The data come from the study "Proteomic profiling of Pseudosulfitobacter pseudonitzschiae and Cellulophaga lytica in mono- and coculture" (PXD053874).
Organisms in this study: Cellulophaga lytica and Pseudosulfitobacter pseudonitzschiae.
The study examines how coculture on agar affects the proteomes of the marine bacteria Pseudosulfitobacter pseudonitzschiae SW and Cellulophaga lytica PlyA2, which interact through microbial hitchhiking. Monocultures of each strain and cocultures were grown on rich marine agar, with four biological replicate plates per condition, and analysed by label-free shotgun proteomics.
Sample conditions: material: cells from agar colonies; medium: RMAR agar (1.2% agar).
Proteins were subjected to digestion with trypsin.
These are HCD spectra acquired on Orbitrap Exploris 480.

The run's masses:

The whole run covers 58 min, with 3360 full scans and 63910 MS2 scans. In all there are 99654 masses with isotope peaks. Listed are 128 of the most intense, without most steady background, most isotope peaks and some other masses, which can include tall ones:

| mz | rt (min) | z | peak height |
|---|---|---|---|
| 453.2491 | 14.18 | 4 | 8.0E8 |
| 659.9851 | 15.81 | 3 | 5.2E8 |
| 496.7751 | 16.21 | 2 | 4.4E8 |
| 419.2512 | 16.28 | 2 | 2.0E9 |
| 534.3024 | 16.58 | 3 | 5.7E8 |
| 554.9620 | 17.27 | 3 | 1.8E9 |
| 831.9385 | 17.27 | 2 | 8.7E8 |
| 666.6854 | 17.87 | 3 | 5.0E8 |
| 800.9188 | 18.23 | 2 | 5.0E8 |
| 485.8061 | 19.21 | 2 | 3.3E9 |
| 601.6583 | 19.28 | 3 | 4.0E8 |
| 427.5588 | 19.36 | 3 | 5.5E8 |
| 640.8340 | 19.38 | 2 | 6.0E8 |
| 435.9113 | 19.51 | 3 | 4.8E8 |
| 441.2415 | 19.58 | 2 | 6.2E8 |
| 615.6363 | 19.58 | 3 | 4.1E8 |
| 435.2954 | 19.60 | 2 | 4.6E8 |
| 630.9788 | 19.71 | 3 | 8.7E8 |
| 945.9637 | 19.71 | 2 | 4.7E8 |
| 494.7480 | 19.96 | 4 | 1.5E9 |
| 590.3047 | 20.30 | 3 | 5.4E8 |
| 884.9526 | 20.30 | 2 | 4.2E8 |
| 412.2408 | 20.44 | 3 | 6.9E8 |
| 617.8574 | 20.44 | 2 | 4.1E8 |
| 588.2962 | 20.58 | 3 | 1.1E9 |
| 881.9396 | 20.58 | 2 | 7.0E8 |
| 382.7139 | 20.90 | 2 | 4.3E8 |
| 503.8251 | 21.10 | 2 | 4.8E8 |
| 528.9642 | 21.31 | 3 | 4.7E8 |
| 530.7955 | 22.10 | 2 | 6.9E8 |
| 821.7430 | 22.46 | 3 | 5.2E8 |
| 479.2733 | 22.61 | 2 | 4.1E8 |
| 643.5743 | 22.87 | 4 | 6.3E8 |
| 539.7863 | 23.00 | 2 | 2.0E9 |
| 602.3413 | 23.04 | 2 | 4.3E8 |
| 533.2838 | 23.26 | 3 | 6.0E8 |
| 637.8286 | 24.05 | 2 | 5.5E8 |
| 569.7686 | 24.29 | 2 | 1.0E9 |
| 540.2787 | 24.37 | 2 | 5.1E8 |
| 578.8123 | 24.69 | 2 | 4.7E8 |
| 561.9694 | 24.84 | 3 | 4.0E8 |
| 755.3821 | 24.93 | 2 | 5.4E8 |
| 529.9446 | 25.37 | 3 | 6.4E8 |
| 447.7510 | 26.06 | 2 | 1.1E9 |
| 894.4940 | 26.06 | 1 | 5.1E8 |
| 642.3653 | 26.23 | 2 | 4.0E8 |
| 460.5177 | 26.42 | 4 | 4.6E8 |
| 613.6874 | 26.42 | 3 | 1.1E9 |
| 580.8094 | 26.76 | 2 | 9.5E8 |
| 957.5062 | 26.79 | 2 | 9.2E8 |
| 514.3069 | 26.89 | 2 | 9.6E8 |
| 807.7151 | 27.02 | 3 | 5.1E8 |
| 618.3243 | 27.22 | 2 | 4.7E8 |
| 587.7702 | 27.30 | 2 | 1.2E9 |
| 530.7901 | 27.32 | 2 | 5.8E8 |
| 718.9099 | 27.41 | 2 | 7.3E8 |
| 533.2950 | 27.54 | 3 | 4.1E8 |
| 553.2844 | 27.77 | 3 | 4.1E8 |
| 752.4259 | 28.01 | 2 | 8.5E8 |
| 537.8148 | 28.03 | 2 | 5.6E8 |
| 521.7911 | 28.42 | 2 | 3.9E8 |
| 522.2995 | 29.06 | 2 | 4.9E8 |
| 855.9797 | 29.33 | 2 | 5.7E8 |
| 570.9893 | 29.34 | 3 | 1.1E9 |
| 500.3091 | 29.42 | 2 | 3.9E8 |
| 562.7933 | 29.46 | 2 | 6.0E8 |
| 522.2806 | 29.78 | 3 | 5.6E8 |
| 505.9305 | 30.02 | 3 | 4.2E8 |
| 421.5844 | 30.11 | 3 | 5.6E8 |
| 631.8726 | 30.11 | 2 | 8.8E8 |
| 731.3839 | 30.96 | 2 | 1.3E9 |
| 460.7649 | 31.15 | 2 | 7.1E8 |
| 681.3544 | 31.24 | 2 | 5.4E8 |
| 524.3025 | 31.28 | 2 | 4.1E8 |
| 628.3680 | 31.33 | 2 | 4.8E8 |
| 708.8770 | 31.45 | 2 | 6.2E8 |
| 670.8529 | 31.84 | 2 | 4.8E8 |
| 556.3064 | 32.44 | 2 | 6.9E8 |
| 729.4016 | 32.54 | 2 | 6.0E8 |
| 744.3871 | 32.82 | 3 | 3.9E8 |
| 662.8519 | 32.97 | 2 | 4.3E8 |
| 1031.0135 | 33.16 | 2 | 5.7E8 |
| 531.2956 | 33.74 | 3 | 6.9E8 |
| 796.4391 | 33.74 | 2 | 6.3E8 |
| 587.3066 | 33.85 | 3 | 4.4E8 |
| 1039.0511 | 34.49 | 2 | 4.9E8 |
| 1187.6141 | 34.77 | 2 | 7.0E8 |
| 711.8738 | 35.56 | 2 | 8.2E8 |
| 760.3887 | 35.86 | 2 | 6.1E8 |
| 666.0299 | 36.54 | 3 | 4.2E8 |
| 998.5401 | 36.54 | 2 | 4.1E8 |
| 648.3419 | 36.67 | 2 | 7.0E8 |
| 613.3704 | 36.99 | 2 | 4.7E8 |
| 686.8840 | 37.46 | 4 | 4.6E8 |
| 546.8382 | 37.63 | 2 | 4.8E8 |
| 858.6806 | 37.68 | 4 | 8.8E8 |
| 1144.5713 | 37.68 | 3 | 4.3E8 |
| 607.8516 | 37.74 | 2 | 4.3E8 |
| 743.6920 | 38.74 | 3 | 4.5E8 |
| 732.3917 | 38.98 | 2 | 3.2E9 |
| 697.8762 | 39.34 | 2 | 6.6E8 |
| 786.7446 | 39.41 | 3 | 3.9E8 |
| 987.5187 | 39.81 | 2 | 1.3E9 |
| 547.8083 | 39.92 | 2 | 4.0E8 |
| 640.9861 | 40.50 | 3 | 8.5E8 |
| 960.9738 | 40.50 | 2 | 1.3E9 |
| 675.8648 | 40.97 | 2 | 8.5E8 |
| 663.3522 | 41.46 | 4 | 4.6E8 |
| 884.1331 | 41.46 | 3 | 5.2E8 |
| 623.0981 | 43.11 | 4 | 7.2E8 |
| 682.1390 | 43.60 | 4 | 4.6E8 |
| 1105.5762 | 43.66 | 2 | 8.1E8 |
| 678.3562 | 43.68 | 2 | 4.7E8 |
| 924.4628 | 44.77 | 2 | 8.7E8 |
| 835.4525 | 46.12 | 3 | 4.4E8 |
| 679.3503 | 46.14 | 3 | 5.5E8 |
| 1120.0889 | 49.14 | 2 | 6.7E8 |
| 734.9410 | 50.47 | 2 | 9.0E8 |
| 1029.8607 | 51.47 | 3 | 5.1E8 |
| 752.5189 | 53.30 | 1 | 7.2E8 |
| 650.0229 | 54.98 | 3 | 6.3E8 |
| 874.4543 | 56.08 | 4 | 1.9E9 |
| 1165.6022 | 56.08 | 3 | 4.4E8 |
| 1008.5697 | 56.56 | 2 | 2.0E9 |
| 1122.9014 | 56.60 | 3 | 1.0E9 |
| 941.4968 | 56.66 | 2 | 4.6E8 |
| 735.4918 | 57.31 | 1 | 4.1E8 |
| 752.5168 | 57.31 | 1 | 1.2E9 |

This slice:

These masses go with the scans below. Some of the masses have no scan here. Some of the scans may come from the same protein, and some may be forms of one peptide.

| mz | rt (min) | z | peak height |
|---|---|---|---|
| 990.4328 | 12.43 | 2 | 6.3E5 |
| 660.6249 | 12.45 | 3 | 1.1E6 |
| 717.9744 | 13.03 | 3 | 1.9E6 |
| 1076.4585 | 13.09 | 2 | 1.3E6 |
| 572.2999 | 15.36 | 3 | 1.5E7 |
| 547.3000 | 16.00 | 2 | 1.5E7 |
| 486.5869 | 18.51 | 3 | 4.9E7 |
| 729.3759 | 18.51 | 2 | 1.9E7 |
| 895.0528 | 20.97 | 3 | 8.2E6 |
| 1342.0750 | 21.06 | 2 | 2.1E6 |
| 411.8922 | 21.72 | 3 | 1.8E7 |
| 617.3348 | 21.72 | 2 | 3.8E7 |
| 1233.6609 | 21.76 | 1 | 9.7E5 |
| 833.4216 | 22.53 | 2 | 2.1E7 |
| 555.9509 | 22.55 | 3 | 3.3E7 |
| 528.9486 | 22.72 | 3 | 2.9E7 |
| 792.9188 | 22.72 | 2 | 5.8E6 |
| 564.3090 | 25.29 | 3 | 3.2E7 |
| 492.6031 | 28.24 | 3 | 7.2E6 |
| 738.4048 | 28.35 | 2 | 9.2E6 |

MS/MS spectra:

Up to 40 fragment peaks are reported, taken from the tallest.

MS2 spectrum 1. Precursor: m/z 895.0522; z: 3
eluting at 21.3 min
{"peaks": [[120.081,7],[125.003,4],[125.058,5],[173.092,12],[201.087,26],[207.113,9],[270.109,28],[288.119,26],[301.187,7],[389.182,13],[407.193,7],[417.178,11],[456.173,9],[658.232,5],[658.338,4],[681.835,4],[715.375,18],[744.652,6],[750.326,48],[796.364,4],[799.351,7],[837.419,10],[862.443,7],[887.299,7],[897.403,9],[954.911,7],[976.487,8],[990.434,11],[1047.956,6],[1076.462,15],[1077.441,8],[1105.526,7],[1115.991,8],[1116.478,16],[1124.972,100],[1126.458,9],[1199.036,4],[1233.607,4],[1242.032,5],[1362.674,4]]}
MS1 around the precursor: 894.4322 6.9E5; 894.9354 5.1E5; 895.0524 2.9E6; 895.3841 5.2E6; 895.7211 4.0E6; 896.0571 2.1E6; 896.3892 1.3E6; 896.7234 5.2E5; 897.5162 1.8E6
Proposed sequence: AESFPGDADSDNDEKENFGGGATAGPK (prob. 99%)
From: ATPase AAA-2 domain protein (Celly_2413, F0RHG4)
Annotated peaks:
120.08	imm F
173.09	a2
201.09	b2
270.11	b3-18
288.12	b3
301.19	y3
389.18	internal SFPG
417.18	b4-18
456.17	internal PGDAD
681.84	y14(2+)
715.38	y9
796.36	y16(2+)
799.35	y24(3+)
862.44	y10
897.40	y18(2+)
954.91	y19(2+)
976.49	y11
990.43	y20(2+)
1047.96	y21(2+)
1076.46	y22(2+)
1105.53	y12
1115.99	y23-18(2+)
1116.48	y23-17(2+)
1124.97	y23(2+)
1242.03	y25(2+)
1362.67	y14

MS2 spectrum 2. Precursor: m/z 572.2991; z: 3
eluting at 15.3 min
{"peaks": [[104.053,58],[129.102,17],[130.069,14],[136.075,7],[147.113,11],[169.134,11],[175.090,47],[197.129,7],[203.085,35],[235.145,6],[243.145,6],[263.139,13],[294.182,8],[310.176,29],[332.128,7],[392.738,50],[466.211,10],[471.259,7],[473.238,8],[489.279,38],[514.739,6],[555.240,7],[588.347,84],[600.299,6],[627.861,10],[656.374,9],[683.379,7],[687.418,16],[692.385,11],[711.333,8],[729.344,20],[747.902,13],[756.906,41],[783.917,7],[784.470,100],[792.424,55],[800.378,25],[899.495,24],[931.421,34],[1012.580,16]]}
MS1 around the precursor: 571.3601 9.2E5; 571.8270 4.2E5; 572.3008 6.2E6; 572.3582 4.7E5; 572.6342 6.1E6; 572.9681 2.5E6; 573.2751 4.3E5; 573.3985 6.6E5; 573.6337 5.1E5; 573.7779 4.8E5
Proposed sequence: MAEENKLDPVVGREK (prob. 99%)
From: ATPase AAA-2 domain protein (Celly_2413, F0RHG4)
Annotated peaks:
104.05	imm M
129.10	y1-18
130.07	y2-17(2+)
147.11	y1
169.13	internal PV-28
175.09	a2
197.13	internal PV
203.09	b2
243.15	internal NK
332.13	b3
392.74	y7(2+)
466.21	b8(2+)
471.26	internal NKLD
489.28	y4
514.74	b9(2+)
588.35	y5
627.86	y11(2+)
683.38	y12-18(2+)
687.42	y6
692.39	y12(2+)
747.90	y13-18(2+)
756.91	y13(2+)
783.92	y14-17(2+)
784.47	y7
792.42	y14(2+)
899.50	y8
931.42	b8
1012.58	y9

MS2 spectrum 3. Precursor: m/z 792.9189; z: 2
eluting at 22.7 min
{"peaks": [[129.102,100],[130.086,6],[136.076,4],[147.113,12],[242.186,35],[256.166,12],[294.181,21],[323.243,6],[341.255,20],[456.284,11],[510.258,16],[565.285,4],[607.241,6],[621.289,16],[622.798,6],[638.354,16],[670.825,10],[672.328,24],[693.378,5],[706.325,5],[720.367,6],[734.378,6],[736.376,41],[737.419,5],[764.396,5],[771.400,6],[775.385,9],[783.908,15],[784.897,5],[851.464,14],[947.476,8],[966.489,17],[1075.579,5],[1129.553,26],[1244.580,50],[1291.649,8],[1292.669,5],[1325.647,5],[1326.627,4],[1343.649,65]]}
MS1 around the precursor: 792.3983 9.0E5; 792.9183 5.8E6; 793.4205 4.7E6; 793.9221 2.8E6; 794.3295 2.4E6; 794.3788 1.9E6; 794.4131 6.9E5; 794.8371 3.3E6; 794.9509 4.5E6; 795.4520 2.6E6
Proposed sequence: LKVDYDNVKSEFK (prob. 99%)
From: ATPase AAA-2 domain protein (Celly_2413, F0RHG4)
Annotated peaks:
129.10	y1-18
130.09	y1-17
136.08	imm Y
147.11	y1
242.19	b2
294.18	y2
323.24	b3-18
341.26	b3
456.28	b4
510.26	y4
565.29	y9(2+)
622.80	y10(2+)
638.35	y5
672.33	y11(2+)
734.38	b6
736.38	y12(2+)
737.42	y6
783.91	prec-18(2+)
851.46	y7
947.48	b8
966.49	y8
1075.58	b9
1129.55	y9
1244.58	y10
1291.65	b11
1325.65	y11-18
1326.63	y11-17
1343.65	y11

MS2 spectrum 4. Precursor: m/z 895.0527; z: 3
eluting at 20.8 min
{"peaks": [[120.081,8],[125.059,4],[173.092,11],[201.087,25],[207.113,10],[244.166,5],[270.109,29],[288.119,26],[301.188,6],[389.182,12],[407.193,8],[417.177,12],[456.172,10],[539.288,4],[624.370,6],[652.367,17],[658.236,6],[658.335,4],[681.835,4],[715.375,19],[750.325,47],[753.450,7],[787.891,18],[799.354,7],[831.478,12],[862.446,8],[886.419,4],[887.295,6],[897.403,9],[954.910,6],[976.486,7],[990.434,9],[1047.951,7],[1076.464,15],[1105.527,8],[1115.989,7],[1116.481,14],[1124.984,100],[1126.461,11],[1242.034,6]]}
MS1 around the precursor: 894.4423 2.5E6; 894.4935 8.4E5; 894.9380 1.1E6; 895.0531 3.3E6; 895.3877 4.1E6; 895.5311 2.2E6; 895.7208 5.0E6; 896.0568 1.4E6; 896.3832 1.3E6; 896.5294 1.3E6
The same precursor as scan 1. Recurring here: that scan's y14(2+), y18(2+), y19(2+), y20(2+), y21(2+), y22(2+), y23(2+) and y25(2+).
Proposed sequence: AESFPGDADSDNDEKENFGGGATAGPK (prob. 99%)
From: ATPase AAA-2 domain protein (Celly_2413, F0RHG4)
Annotated peaks:
120.08	imm F
173.09	a2
201.09	b2
244.17	y2
270.11	b3-18
288.12	b3
301.19	y3
389.18	internal SFPG
417.18	b4-18
456.17	internal PGDAD
681.84	y14(2+)
715.38	y9
862.45	y10
897.40	y18(2+)
954.91	y19(2+)
976.49	y11
990.43	y20(2+)
1047.95	y21(2+)
1076.46	y22(2+)
1105.53	y12
1115.99	y23-18(2+)
1116.48	y23-17(2+)
1124.98	y23(2+)
1242.03	y25(2+)

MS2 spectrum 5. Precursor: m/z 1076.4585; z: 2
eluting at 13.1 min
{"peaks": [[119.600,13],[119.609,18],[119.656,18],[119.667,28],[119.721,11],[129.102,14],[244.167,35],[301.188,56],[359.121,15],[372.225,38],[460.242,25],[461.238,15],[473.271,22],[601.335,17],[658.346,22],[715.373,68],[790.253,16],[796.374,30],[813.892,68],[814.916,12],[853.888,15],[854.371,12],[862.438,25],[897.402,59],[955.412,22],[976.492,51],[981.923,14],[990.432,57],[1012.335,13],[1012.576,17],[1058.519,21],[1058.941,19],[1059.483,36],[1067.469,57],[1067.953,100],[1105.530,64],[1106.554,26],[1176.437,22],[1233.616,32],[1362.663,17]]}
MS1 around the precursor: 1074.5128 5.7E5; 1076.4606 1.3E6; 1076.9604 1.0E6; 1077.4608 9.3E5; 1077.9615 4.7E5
Against scan 1, the neutral mass is about 531.23 Da lighter. The peaks in common include scan 1's y9, y10, y11, y12, y14, y16(2+), y18(2+) and y20(2+).
Proposed sequence: GDADSDNDEKENFGGGATAGPK (prob. 99%)
From: ATPase AAA-2 domain protein (Celly_2413, F0RHG4)
Annotated peaks:
129.10	y1-18
244.17	y2
301.19	y3
359.12	b4
372.23	y4
473.27	y5
601.34	y7
658.35	y8
715.37	y9
790.25	b8
796.37	y16(2+)
853.89	y17(2+)
862.44	y10
897.40	y18(2+)
976.49	y11
981.92	y20-17(2+)
990.43	y20(2+)
1067.47	prec-18(2+)
1067.95	prec-17(2+)
1105.53	y12
1176.44	b11
1233.62	y13
1362.66	y14

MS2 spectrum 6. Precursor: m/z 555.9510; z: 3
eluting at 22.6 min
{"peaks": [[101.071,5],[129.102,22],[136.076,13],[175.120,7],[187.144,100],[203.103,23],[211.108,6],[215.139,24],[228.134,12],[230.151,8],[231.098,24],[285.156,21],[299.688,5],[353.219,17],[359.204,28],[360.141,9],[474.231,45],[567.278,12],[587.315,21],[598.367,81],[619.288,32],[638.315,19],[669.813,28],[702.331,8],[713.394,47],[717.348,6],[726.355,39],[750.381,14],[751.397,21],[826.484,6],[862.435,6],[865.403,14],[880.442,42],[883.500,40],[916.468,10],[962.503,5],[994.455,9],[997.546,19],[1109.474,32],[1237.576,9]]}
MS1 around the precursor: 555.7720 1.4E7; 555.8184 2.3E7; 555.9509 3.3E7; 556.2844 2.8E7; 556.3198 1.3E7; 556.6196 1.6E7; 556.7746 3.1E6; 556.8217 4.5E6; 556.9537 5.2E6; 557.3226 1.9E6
Proposed sequence: TIITKDEDYIDSPR (prob. 99%)
From: ATPase AAA-2 domain protein (Celly_2413, F0RHG4)
Annotated peaks:
136.08	imm Y
175.12	y1
187.14	a2
215.14	b2
230.15	internal TK
285.16	y5-18(2+)
359.20	y3
474.23	y4
587.32	y5
619.29	y10(2+)
669.81	y11(2+)
717.35	y12-18(2+)
726.36	y12(2+)
750.38	y6
865.40	y7
916.47	b8
994.46	y8
1109.47	y9
1237.58	y10
Apparently also in the isolation window: TEELASFGEK (2+, m/z 555.77): b2 231.10, b3 360.14, y5 567.28, y6 638.32, y7 751.40, y8 880.44

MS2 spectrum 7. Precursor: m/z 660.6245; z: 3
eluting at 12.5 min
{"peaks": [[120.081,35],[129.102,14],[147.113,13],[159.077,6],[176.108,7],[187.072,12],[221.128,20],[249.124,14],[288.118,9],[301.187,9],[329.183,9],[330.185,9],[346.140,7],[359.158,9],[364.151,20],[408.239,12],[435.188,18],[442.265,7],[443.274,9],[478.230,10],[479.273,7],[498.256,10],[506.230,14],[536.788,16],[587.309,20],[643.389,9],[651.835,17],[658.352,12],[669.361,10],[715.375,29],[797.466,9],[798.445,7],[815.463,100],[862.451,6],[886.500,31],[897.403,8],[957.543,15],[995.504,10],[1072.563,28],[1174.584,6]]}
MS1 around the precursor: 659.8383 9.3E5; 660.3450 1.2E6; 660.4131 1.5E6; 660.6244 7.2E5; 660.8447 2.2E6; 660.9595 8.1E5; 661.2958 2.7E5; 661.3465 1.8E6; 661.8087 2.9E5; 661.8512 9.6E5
Relative to scan 5, this peptide measures about 172.05 Da lighter. Recurring here: scan 5's y3, y8, y9, y10 and y18(2+). Moved by the same mass: that scan's b4 to 187.07 (b2 here).
Proposed sequence: ADSDNDEKENFGGGATAGPK (prob. 90%)
From: ATPase AAA-2 domain protein (Celly_2413, F0RHG4)
Annotated peaks:
120.08	imm F
129.10	y1-18
147.11	y1
159.08	a2
187.07	b2
301.19	y3
658.35	y8
715.38	y9
862.45	y10
897.40	y18(2+)

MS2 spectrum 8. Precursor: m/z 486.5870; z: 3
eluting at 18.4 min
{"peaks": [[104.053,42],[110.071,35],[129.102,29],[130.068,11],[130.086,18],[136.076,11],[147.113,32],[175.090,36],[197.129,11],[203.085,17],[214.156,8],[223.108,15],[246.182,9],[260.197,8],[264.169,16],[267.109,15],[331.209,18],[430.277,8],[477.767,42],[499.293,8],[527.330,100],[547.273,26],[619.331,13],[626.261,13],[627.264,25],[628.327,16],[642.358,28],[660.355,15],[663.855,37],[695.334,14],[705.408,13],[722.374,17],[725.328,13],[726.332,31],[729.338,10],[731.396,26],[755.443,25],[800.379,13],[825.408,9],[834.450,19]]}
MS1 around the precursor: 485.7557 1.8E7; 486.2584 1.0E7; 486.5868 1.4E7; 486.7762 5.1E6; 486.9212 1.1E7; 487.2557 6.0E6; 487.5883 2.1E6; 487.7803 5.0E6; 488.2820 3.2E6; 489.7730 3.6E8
Against scan 2, the neutral mass is about 257.14 Da lighter. Shared peaks include scan 2's b2. Shifted by that mass, divided by the ion's charge: scan 2's y5 to 331.21 (y3 here), y6 to 430.28 (y4 here), y7 to 527.33 (y5 here), y7(2+) to 264.17 (y5(2+) here), y8 to 642.36 (y6 here).
Proposed sequence: MAEENKLDPVVGR (prob. 99%)
From: ATPase AAA-2 domain protein (Celly_2413, F0RHG4)
Annotated peaks:
104.05	imm M
175.09	a2
197.13	internal PV
203.09	b2
264.17	y5(2+)
331.21	y3
430.28	y4
499.29	y9(2+)
527.33	y5
619.33	y11-18(2+)
642.36	y6
663.86	y12(2+)
755.44	y7

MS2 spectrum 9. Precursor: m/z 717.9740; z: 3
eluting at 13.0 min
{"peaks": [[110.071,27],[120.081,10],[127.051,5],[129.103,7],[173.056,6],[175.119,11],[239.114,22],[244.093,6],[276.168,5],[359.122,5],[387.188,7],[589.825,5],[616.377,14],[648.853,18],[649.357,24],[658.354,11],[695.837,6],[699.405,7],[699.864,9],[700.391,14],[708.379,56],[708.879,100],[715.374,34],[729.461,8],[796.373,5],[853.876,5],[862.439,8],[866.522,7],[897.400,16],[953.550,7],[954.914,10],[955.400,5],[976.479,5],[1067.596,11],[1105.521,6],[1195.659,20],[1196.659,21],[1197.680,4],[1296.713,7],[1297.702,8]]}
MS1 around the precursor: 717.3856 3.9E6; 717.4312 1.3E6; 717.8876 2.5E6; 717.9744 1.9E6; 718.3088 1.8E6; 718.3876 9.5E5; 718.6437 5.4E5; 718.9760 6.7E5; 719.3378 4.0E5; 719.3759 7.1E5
Same neutral mass as scan 5, in a different charge state and at about the same time. Recurring here: that scan's y8, y9, y10, y11, y12, y16(2+), y17(2+) and y18(2+).
Proposed sequence: GDADSDNDEKENFGGGATAGPK (prob. 90%)
From: ATPase AAA-2 domain protein (Celly_2413, F0RHG4)
Annotated peaks:
120.08	imm F
129.10	y1-18
173.06	b2
244.09	b3
359.12	b4
387.19	internal EKE
658.35	y8
715.37	y9
796.37	y16(2+)
853.88	y17(2+)
862.44	y10
897.40	y18(2+)
954.91	y19(2+)
976.48	y11
1105.52	y12

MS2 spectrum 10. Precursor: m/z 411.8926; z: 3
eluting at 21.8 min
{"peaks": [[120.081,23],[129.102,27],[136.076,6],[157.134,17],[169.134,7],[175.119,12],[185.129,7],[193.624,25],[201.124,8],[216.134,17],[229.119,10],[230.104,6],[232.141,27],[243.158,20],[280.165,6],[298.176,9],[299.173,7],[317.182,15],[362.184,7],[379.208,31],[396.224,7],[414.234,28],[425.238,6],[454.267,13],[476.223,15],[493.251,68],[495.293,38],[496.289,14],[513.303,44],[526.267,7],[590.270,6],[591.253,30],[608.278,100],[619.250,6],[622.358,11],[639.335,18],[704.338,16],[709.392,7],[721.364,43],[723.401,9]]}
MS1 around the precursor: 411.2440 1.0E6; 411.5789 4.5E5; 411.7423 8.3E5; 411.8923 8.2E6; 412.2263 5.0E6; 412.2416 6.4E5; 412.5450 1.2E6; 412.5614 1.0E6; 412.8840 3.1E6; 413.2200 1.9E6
Proposed sequence: SKTPVLDNFGR (prob. 99%)
From: ATPase AAA-2 domain protein (Celly_2413, F0RHG4)
Annotated peaks:
120.08	imm F
175.12	y1
201.12	internal LD-28
216.13	b2
229.12	internal LD
232.14	y2
280.17	internal TPV-18
298.18	internal TPV
299.17	b3-18
317.18	b3
362.18	y3-17
379.21	y3
396.22	b4-18
414.23	b4
425.24	internal PVLD
476.22	y4-17
493.25	y4
495.29	b5-18
513.30	b5
590.27	y5-18
591.25	y5-17
608.28	y5
704.34	y6-17
721.36	y6
723.40	b7-18

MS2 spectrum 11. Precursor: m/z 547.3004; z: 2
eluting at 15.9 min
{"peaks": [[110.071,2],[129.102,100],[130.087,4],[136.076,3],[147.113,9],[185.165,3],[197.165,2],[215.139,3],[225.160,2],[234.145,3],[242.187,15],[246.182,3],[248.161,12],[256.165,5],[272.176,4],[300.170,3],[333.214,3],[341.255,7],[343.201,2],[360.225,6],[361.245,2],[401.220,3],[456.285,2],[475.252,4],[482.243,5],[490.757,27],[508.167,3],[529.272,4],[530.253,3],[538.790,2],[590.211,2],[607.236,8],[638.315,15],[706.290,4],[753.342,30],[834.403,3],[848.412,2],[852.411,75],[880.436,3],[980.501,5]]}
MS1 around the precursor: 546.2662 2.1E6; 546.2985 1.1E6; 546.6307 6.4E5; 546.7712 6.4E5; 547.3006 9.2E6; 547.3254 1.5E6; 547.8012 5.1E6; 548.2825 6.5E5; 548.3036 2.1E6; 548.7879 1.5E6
Compared with scan 3, the neutral mass is about 491.24 Da lighter. Shared peaks include scan 3's b2, b3, b4 and y1. Moved by the same mass: that scan's y6 to 246.18 (y2 here), y7 to 360.23 (y3 here), y8 to 475.25 (y4 here), y9 to 638.32 (y5 here), y10 to 753.34 (y6 here).
Proposed sequence: LKVDYDNVK (prob. 99%)
From: ATPase AAA-2 domain protein (Celly_2413, F0RHG4)
Annotated peaks:
129.10	y1-18
130.09	y1-17
136.08	imm Y
147.11	y1
225.16	b2-17
242.19	b2
246.18	y2
341.26	b3
343.20	y3-17
360.23	y3
456.29	b4
475.25	y4
482.24	y8-17(2+)
490.76	y8(2+)
508.17	internal DYDN
538.79	prec-17(2+)
638.32	y5
753.34	y6
834.40	y7-18
848.41	b7
852.41	y7
980.50	y8

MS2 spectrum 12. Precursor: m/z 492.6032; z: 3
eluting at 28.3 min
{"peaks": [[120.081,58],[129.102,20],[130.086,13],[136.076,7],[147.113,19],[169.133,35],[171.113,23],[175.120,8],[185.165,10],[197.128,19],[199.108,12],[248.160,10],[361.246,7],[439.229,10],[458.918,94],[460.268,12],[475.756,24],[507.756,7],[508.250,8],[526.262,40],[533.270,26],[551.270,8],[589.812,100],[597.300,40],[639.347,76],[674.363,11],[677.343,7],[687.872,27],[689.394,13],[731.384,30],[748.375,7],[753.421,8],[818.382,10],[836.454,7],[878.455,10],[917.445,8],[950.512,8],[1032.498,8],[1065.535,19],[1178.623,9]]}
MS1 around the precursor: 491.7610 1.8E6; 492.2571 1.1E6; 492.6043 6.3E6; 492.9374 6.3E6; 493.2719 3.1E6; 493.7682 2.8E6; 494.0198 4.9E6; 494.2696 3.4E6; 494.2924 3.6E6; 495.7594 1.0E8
Proposed sequence: TPVLDNFGRDLTK (prob. 99%)
From: ATPase AAA-2 domain protein (Celly_2413, F0RHG4)
Annotated peaks:
120.08	imm F
129.10	y1-18
130.09	y1-17
147.11	y1
169.13	internal PV-28
171.11	a2
197.13	internal PV
199.11	b2
248.16	y2
361.25	y3
458.92	y12(3+)
475.76	y8(2+)
533.27	y9(2+)
589.81	y10(2+)
639.35	y11(2+)
687.87	y12(2+)
689.39	y6
950.51	y8
1065.54	y9
1178.62	y10

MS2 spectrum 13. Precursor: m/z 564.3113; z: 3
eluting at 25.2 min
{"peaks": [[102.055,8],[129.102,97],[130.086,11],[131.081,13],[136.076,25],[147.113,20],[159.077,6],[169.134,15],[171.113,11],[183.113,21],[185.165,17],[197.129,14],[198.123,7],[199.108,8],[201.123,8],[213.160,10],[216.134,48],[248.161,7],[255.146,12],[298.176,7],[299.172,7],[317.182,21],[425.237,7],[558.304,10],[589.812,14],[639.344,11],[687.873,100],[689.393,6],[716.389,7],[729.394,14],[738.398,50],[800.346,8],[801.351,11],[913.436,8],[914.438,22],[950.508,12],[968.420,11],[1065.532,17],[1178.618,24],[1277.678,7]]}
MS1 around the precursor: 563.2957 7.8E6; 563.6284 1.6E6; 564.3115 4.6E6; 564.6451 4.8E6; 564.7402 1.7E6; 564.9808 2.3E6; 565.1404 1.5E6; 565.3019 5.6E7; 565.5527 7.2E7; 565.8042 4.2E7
Against scan 12, this peptide measures about 215.12 Da heavier. Shared peaks include that scan's y2, y6, y8, y9, y10, y10(2+), y11(2+) and y12(2+).
Proposed sequence: SKTPVLDNFGRDLTK (prob. 99%)
From: ATPase AAA-2 domain protein (Celly_2413, F0RHG4)
Annotated peaks:
129.10	y1-18
130.09	y1-17
147.11	y1
169.13	internal PV-28
185.17	internal VL-28
197.13	internal PV
198.12	b2-18
199.11	b2-17
213.16	internal VL
216.13	b2
248.16	y2
298.18	internal TPV
299.17	b3-18
317.18	b3
425.24	internal PVLD
558.30	prec-18(3+)
589.81	y10(2+)
639.34	y11(2+)
687.87	y12(2+)
689.39	y6
729.39	y13-18(2+)
738.40	y13(2+)
950.51	y8
1065.53	y9
1178.62	y10
1277.68	y11

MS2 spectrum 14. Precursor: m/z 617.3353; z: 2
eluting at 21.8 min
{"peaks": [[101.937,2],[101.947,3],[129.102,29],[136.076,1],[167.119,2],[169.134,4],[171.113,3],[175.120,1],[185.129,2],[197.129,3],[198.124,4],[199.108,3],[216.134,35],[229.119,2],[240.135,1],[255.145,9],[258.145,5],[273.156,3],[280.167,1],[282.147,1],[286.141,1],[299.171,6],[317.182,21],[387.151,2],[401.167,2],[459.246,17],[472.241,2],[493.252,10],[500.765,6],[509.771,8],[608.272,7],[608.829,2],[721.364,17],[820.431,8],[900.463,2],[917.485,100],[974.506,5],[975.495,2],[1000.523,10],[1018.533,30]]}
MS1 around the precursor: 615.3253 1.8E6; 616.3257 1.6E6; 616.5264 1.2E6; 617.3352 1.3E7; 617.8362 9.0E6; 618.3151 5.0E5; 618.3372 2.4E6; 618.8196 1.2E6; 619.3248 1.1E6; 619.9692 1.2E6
Same neutral mass as scan 10, in a different charge state and at about the same time. Recurring here: scan 10's b2, b3, y1, y4 and y6.
Proposed sequence: SKTPVLDNFGR (prob. 99%)
From: ATPase AAA-2 domain protein (Celly_2413, F0RHG4)
Annotated peaks:
169.13	internal PV-28
175.12	y1
197.13	internal PV
198.12	b2-18
199.11	b2-17
216.13	b2
229.12	internal LD
299.17	b3-18
317.18	b3
459.25	y8(2+)
493.25	y4
500.77	y9-18(2+)
509.77	y9(2+)
721.36	y6
820.43	y7
900.46	y8-17
917.49	y8
1000.52	y9-18
1018.53	y9

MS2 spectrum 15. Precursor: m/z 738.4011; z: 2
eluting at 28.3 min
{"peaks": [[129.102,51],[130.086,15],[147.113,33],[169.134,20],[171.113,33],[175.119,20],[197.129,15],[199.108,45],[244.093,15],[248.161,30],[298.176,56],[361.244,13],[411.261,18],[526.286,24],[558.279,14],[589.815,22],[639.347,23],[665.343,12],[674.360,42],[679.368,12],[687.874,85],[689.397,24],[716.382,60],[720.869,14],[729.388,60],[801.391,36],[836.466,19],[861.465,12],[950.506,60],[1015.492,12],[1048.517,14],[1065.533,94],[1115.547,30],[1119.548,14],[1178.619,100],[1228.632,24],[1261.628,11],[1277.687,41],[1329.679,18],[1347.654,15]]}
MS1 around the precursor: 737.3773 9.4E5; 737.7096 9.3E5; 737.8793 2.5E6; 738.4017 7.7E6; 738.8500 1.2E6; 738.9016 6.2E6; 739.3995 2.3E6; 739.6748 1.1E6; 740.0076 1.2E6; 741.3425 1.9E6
The same neutral mass as scan 12, in a different charge state and at about the same time. The peaks in common include that scan's y3, y6, y8, y9, y10, y10(2+), y11(2+) and y12(2+).
Proposed sequence: TPVLDNFGRDLTK (prob. 99%)
From: ATPase AAA-2 domain protein (Celly_2413, F0RHG4)
Annotated peaks:
129.10	y1-18
130.09	y1-17
147.11	y1
169.13	internal PV-28
171.11	a2
197.13	internal PV
199.11	b2
248.16	y2
298.18	b3
361.24	y3
411.26	b4
526.29	b5
558.28	b10(2+)
589.82	y10(2+)
639.35	y11(2+)
665.34	b12(2+)
687.87	y12(2+)
689.40	y6
729.39	prec-18(2+)
836.47	y7
950.51	y8
1048.52	y9-17
1065.53	y9
1115.55	b10
1178.62	y10
1228.63	b11
1277.69	y11
1329.68	b12

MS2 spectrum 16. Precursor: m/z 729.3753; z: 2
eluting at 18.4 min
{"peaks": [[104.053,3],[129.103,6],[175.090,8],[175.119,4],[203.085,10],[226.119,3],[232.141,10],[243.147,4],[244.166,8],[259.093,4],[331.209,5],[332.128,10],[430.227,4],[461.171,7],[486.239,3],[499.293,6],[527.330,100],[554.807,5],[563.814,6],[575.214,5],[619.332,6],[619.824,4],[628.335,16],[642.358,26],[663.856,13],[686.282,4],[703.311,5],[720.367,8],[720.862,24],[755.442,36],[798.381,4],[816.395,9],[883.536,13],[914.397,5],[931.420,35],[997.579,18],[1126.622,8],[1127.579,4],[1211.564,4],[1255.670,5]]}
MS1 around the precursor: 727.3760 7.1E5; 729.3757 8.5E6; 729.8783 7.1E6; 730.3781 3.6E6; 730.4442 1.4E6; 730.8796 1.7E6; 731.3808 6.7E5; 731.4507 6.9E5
Same neutral mass as scan 8, in a different charge state and at about the same time. Recurring here: scan 8's b2, y3, y5, y6, y7, y9(2+) and y12(2+).
Proposed sequence: MAEENKLDPVVGR (prob. 99%)
From: ATPase AAA-2 domain protein (Celly_2413, F0RHG4)
Annotated peaks:
104.05	imm M
175.09	a2
175.12	y1
203.09	b2
232.14	y2
243.15	internal NK
259.09	internal EE
331.21	y3
332.13	b3
461.17	b4
499.29	y9(2+)
527.33	y5
554.81	y10-18(2+)
563.81	y10(2+)
575.21	b5
619.33	y11-18(2+)
619.82	y11-17(2+)
628.34	y11(2+)
642.36	y6
663.86	y12(2+)
686.28	b6-17
703.31	b6
720.37	prec-18(2+)
720.86	prec-17(2+)
755.44	y7
798.38	b7-18
816.40	b7
883.54	y8
914.40	b8-17
931.42	b8
997.58	y9
1126.62	y10
1255.67	y11

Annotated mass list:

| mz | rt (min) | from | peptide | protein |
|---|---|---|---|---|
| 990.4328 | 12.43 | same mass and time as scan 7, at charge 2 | ADSDNDEKENFGGGATAGPK | ATPase AAA-2 domain protein (F0RHG4) |
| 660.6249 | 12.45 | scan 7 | ADSDNDEKENFGGGATAGPK | ATPase AAA-2 domain protein (F0RHG4) |
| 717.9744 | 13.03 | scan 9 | GDADSDNDEKENFGGGATAGPK | ATPase AAA-2 domain protein (F0RHG4) |
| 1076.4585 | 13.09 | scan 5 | GDADSDNDEKENFGGGATAGPK | ATPase AAA-2 domain protein (F0RHG4) |
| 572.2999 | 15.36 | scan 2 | MAEENKLDPVVGREK | ATPase AAA-2 domain protein (F0RHG4) |
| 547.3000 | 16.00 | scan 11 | LKVDYDNVK | ATPase AAA-2 domain protein (F0RHG4) |
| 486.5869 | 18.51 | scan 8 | MAEENKLDPVVGR | ATPase AAA-2 domain protein (F0RHG4) |
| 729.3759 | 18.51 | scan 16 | MAEENKLDPVVGR | ATPase AAA-2 domain protein (F0RHG4) |
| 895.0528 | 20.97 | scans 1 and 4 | AESFPGDADSDNDEKENFGGGATAGPK | ATPase AAA-2 domain protein (F0RHG4) |
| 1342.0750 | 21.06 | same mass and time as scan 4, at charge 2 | AESFPGDADSDNDEKENFGGGATAGPK | ATPase AAA-2 domain protein (F0RHG4) |
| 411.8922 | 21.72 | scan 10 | SKTPVLDNFGR | ATPase AAA-2 domain protein (F0RHG4) |
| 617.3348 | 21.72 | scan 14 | SKTPVLDNFGR | ATPase AAA-2 domain protein (F0RHG4) |
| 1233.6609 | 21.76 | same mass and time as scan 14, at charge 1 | SKTPVLDNFGR | ATPase AAA-2 domain protein (F0RHG4) |
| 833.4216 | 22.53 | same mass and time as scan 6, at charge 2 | TIITKDEDYIDSPR | ATPase AAA-2 domain protein (F0RHG4) |
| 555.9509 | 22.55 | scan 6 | TIITKDEDYIDSPR | ATPase AAA-2 domain protein (F0RHG4) |
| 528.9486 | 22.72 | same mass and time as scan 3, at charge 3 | LKVDYDNVKSEFK | ATPase AAA-2 domain protein (F0RHG4) |
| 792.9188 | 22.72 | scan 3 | LKVDYDNVKSEFK | ATPase AAA-2 domain protein (F0RHG4) |
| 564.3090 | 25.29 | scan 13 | SKTPVLDNFGRDLTK | ATPase AAA-2 domain protein (F0RHG4) |
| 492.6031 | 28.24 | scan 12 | TPVLDNFGRDLTK | ATPase AAA-2 domain protein (F0RHG4) |
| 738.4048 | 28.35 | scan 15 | TPVLDNFGRDLTK | ATPase AAA-2 domain protein (F0RHG4) |

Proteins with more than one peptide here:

- Scans 1, 2, 3, 4, 5, 6, 7, 8, 9, 10, 11, 12, 13, 14, 15 and 16: 11 peptides of ATPase AAA-2 domain protein (Celly_2413, F0RHG4). These scans cover residues 132-185 and 190-219 of its 850 residues.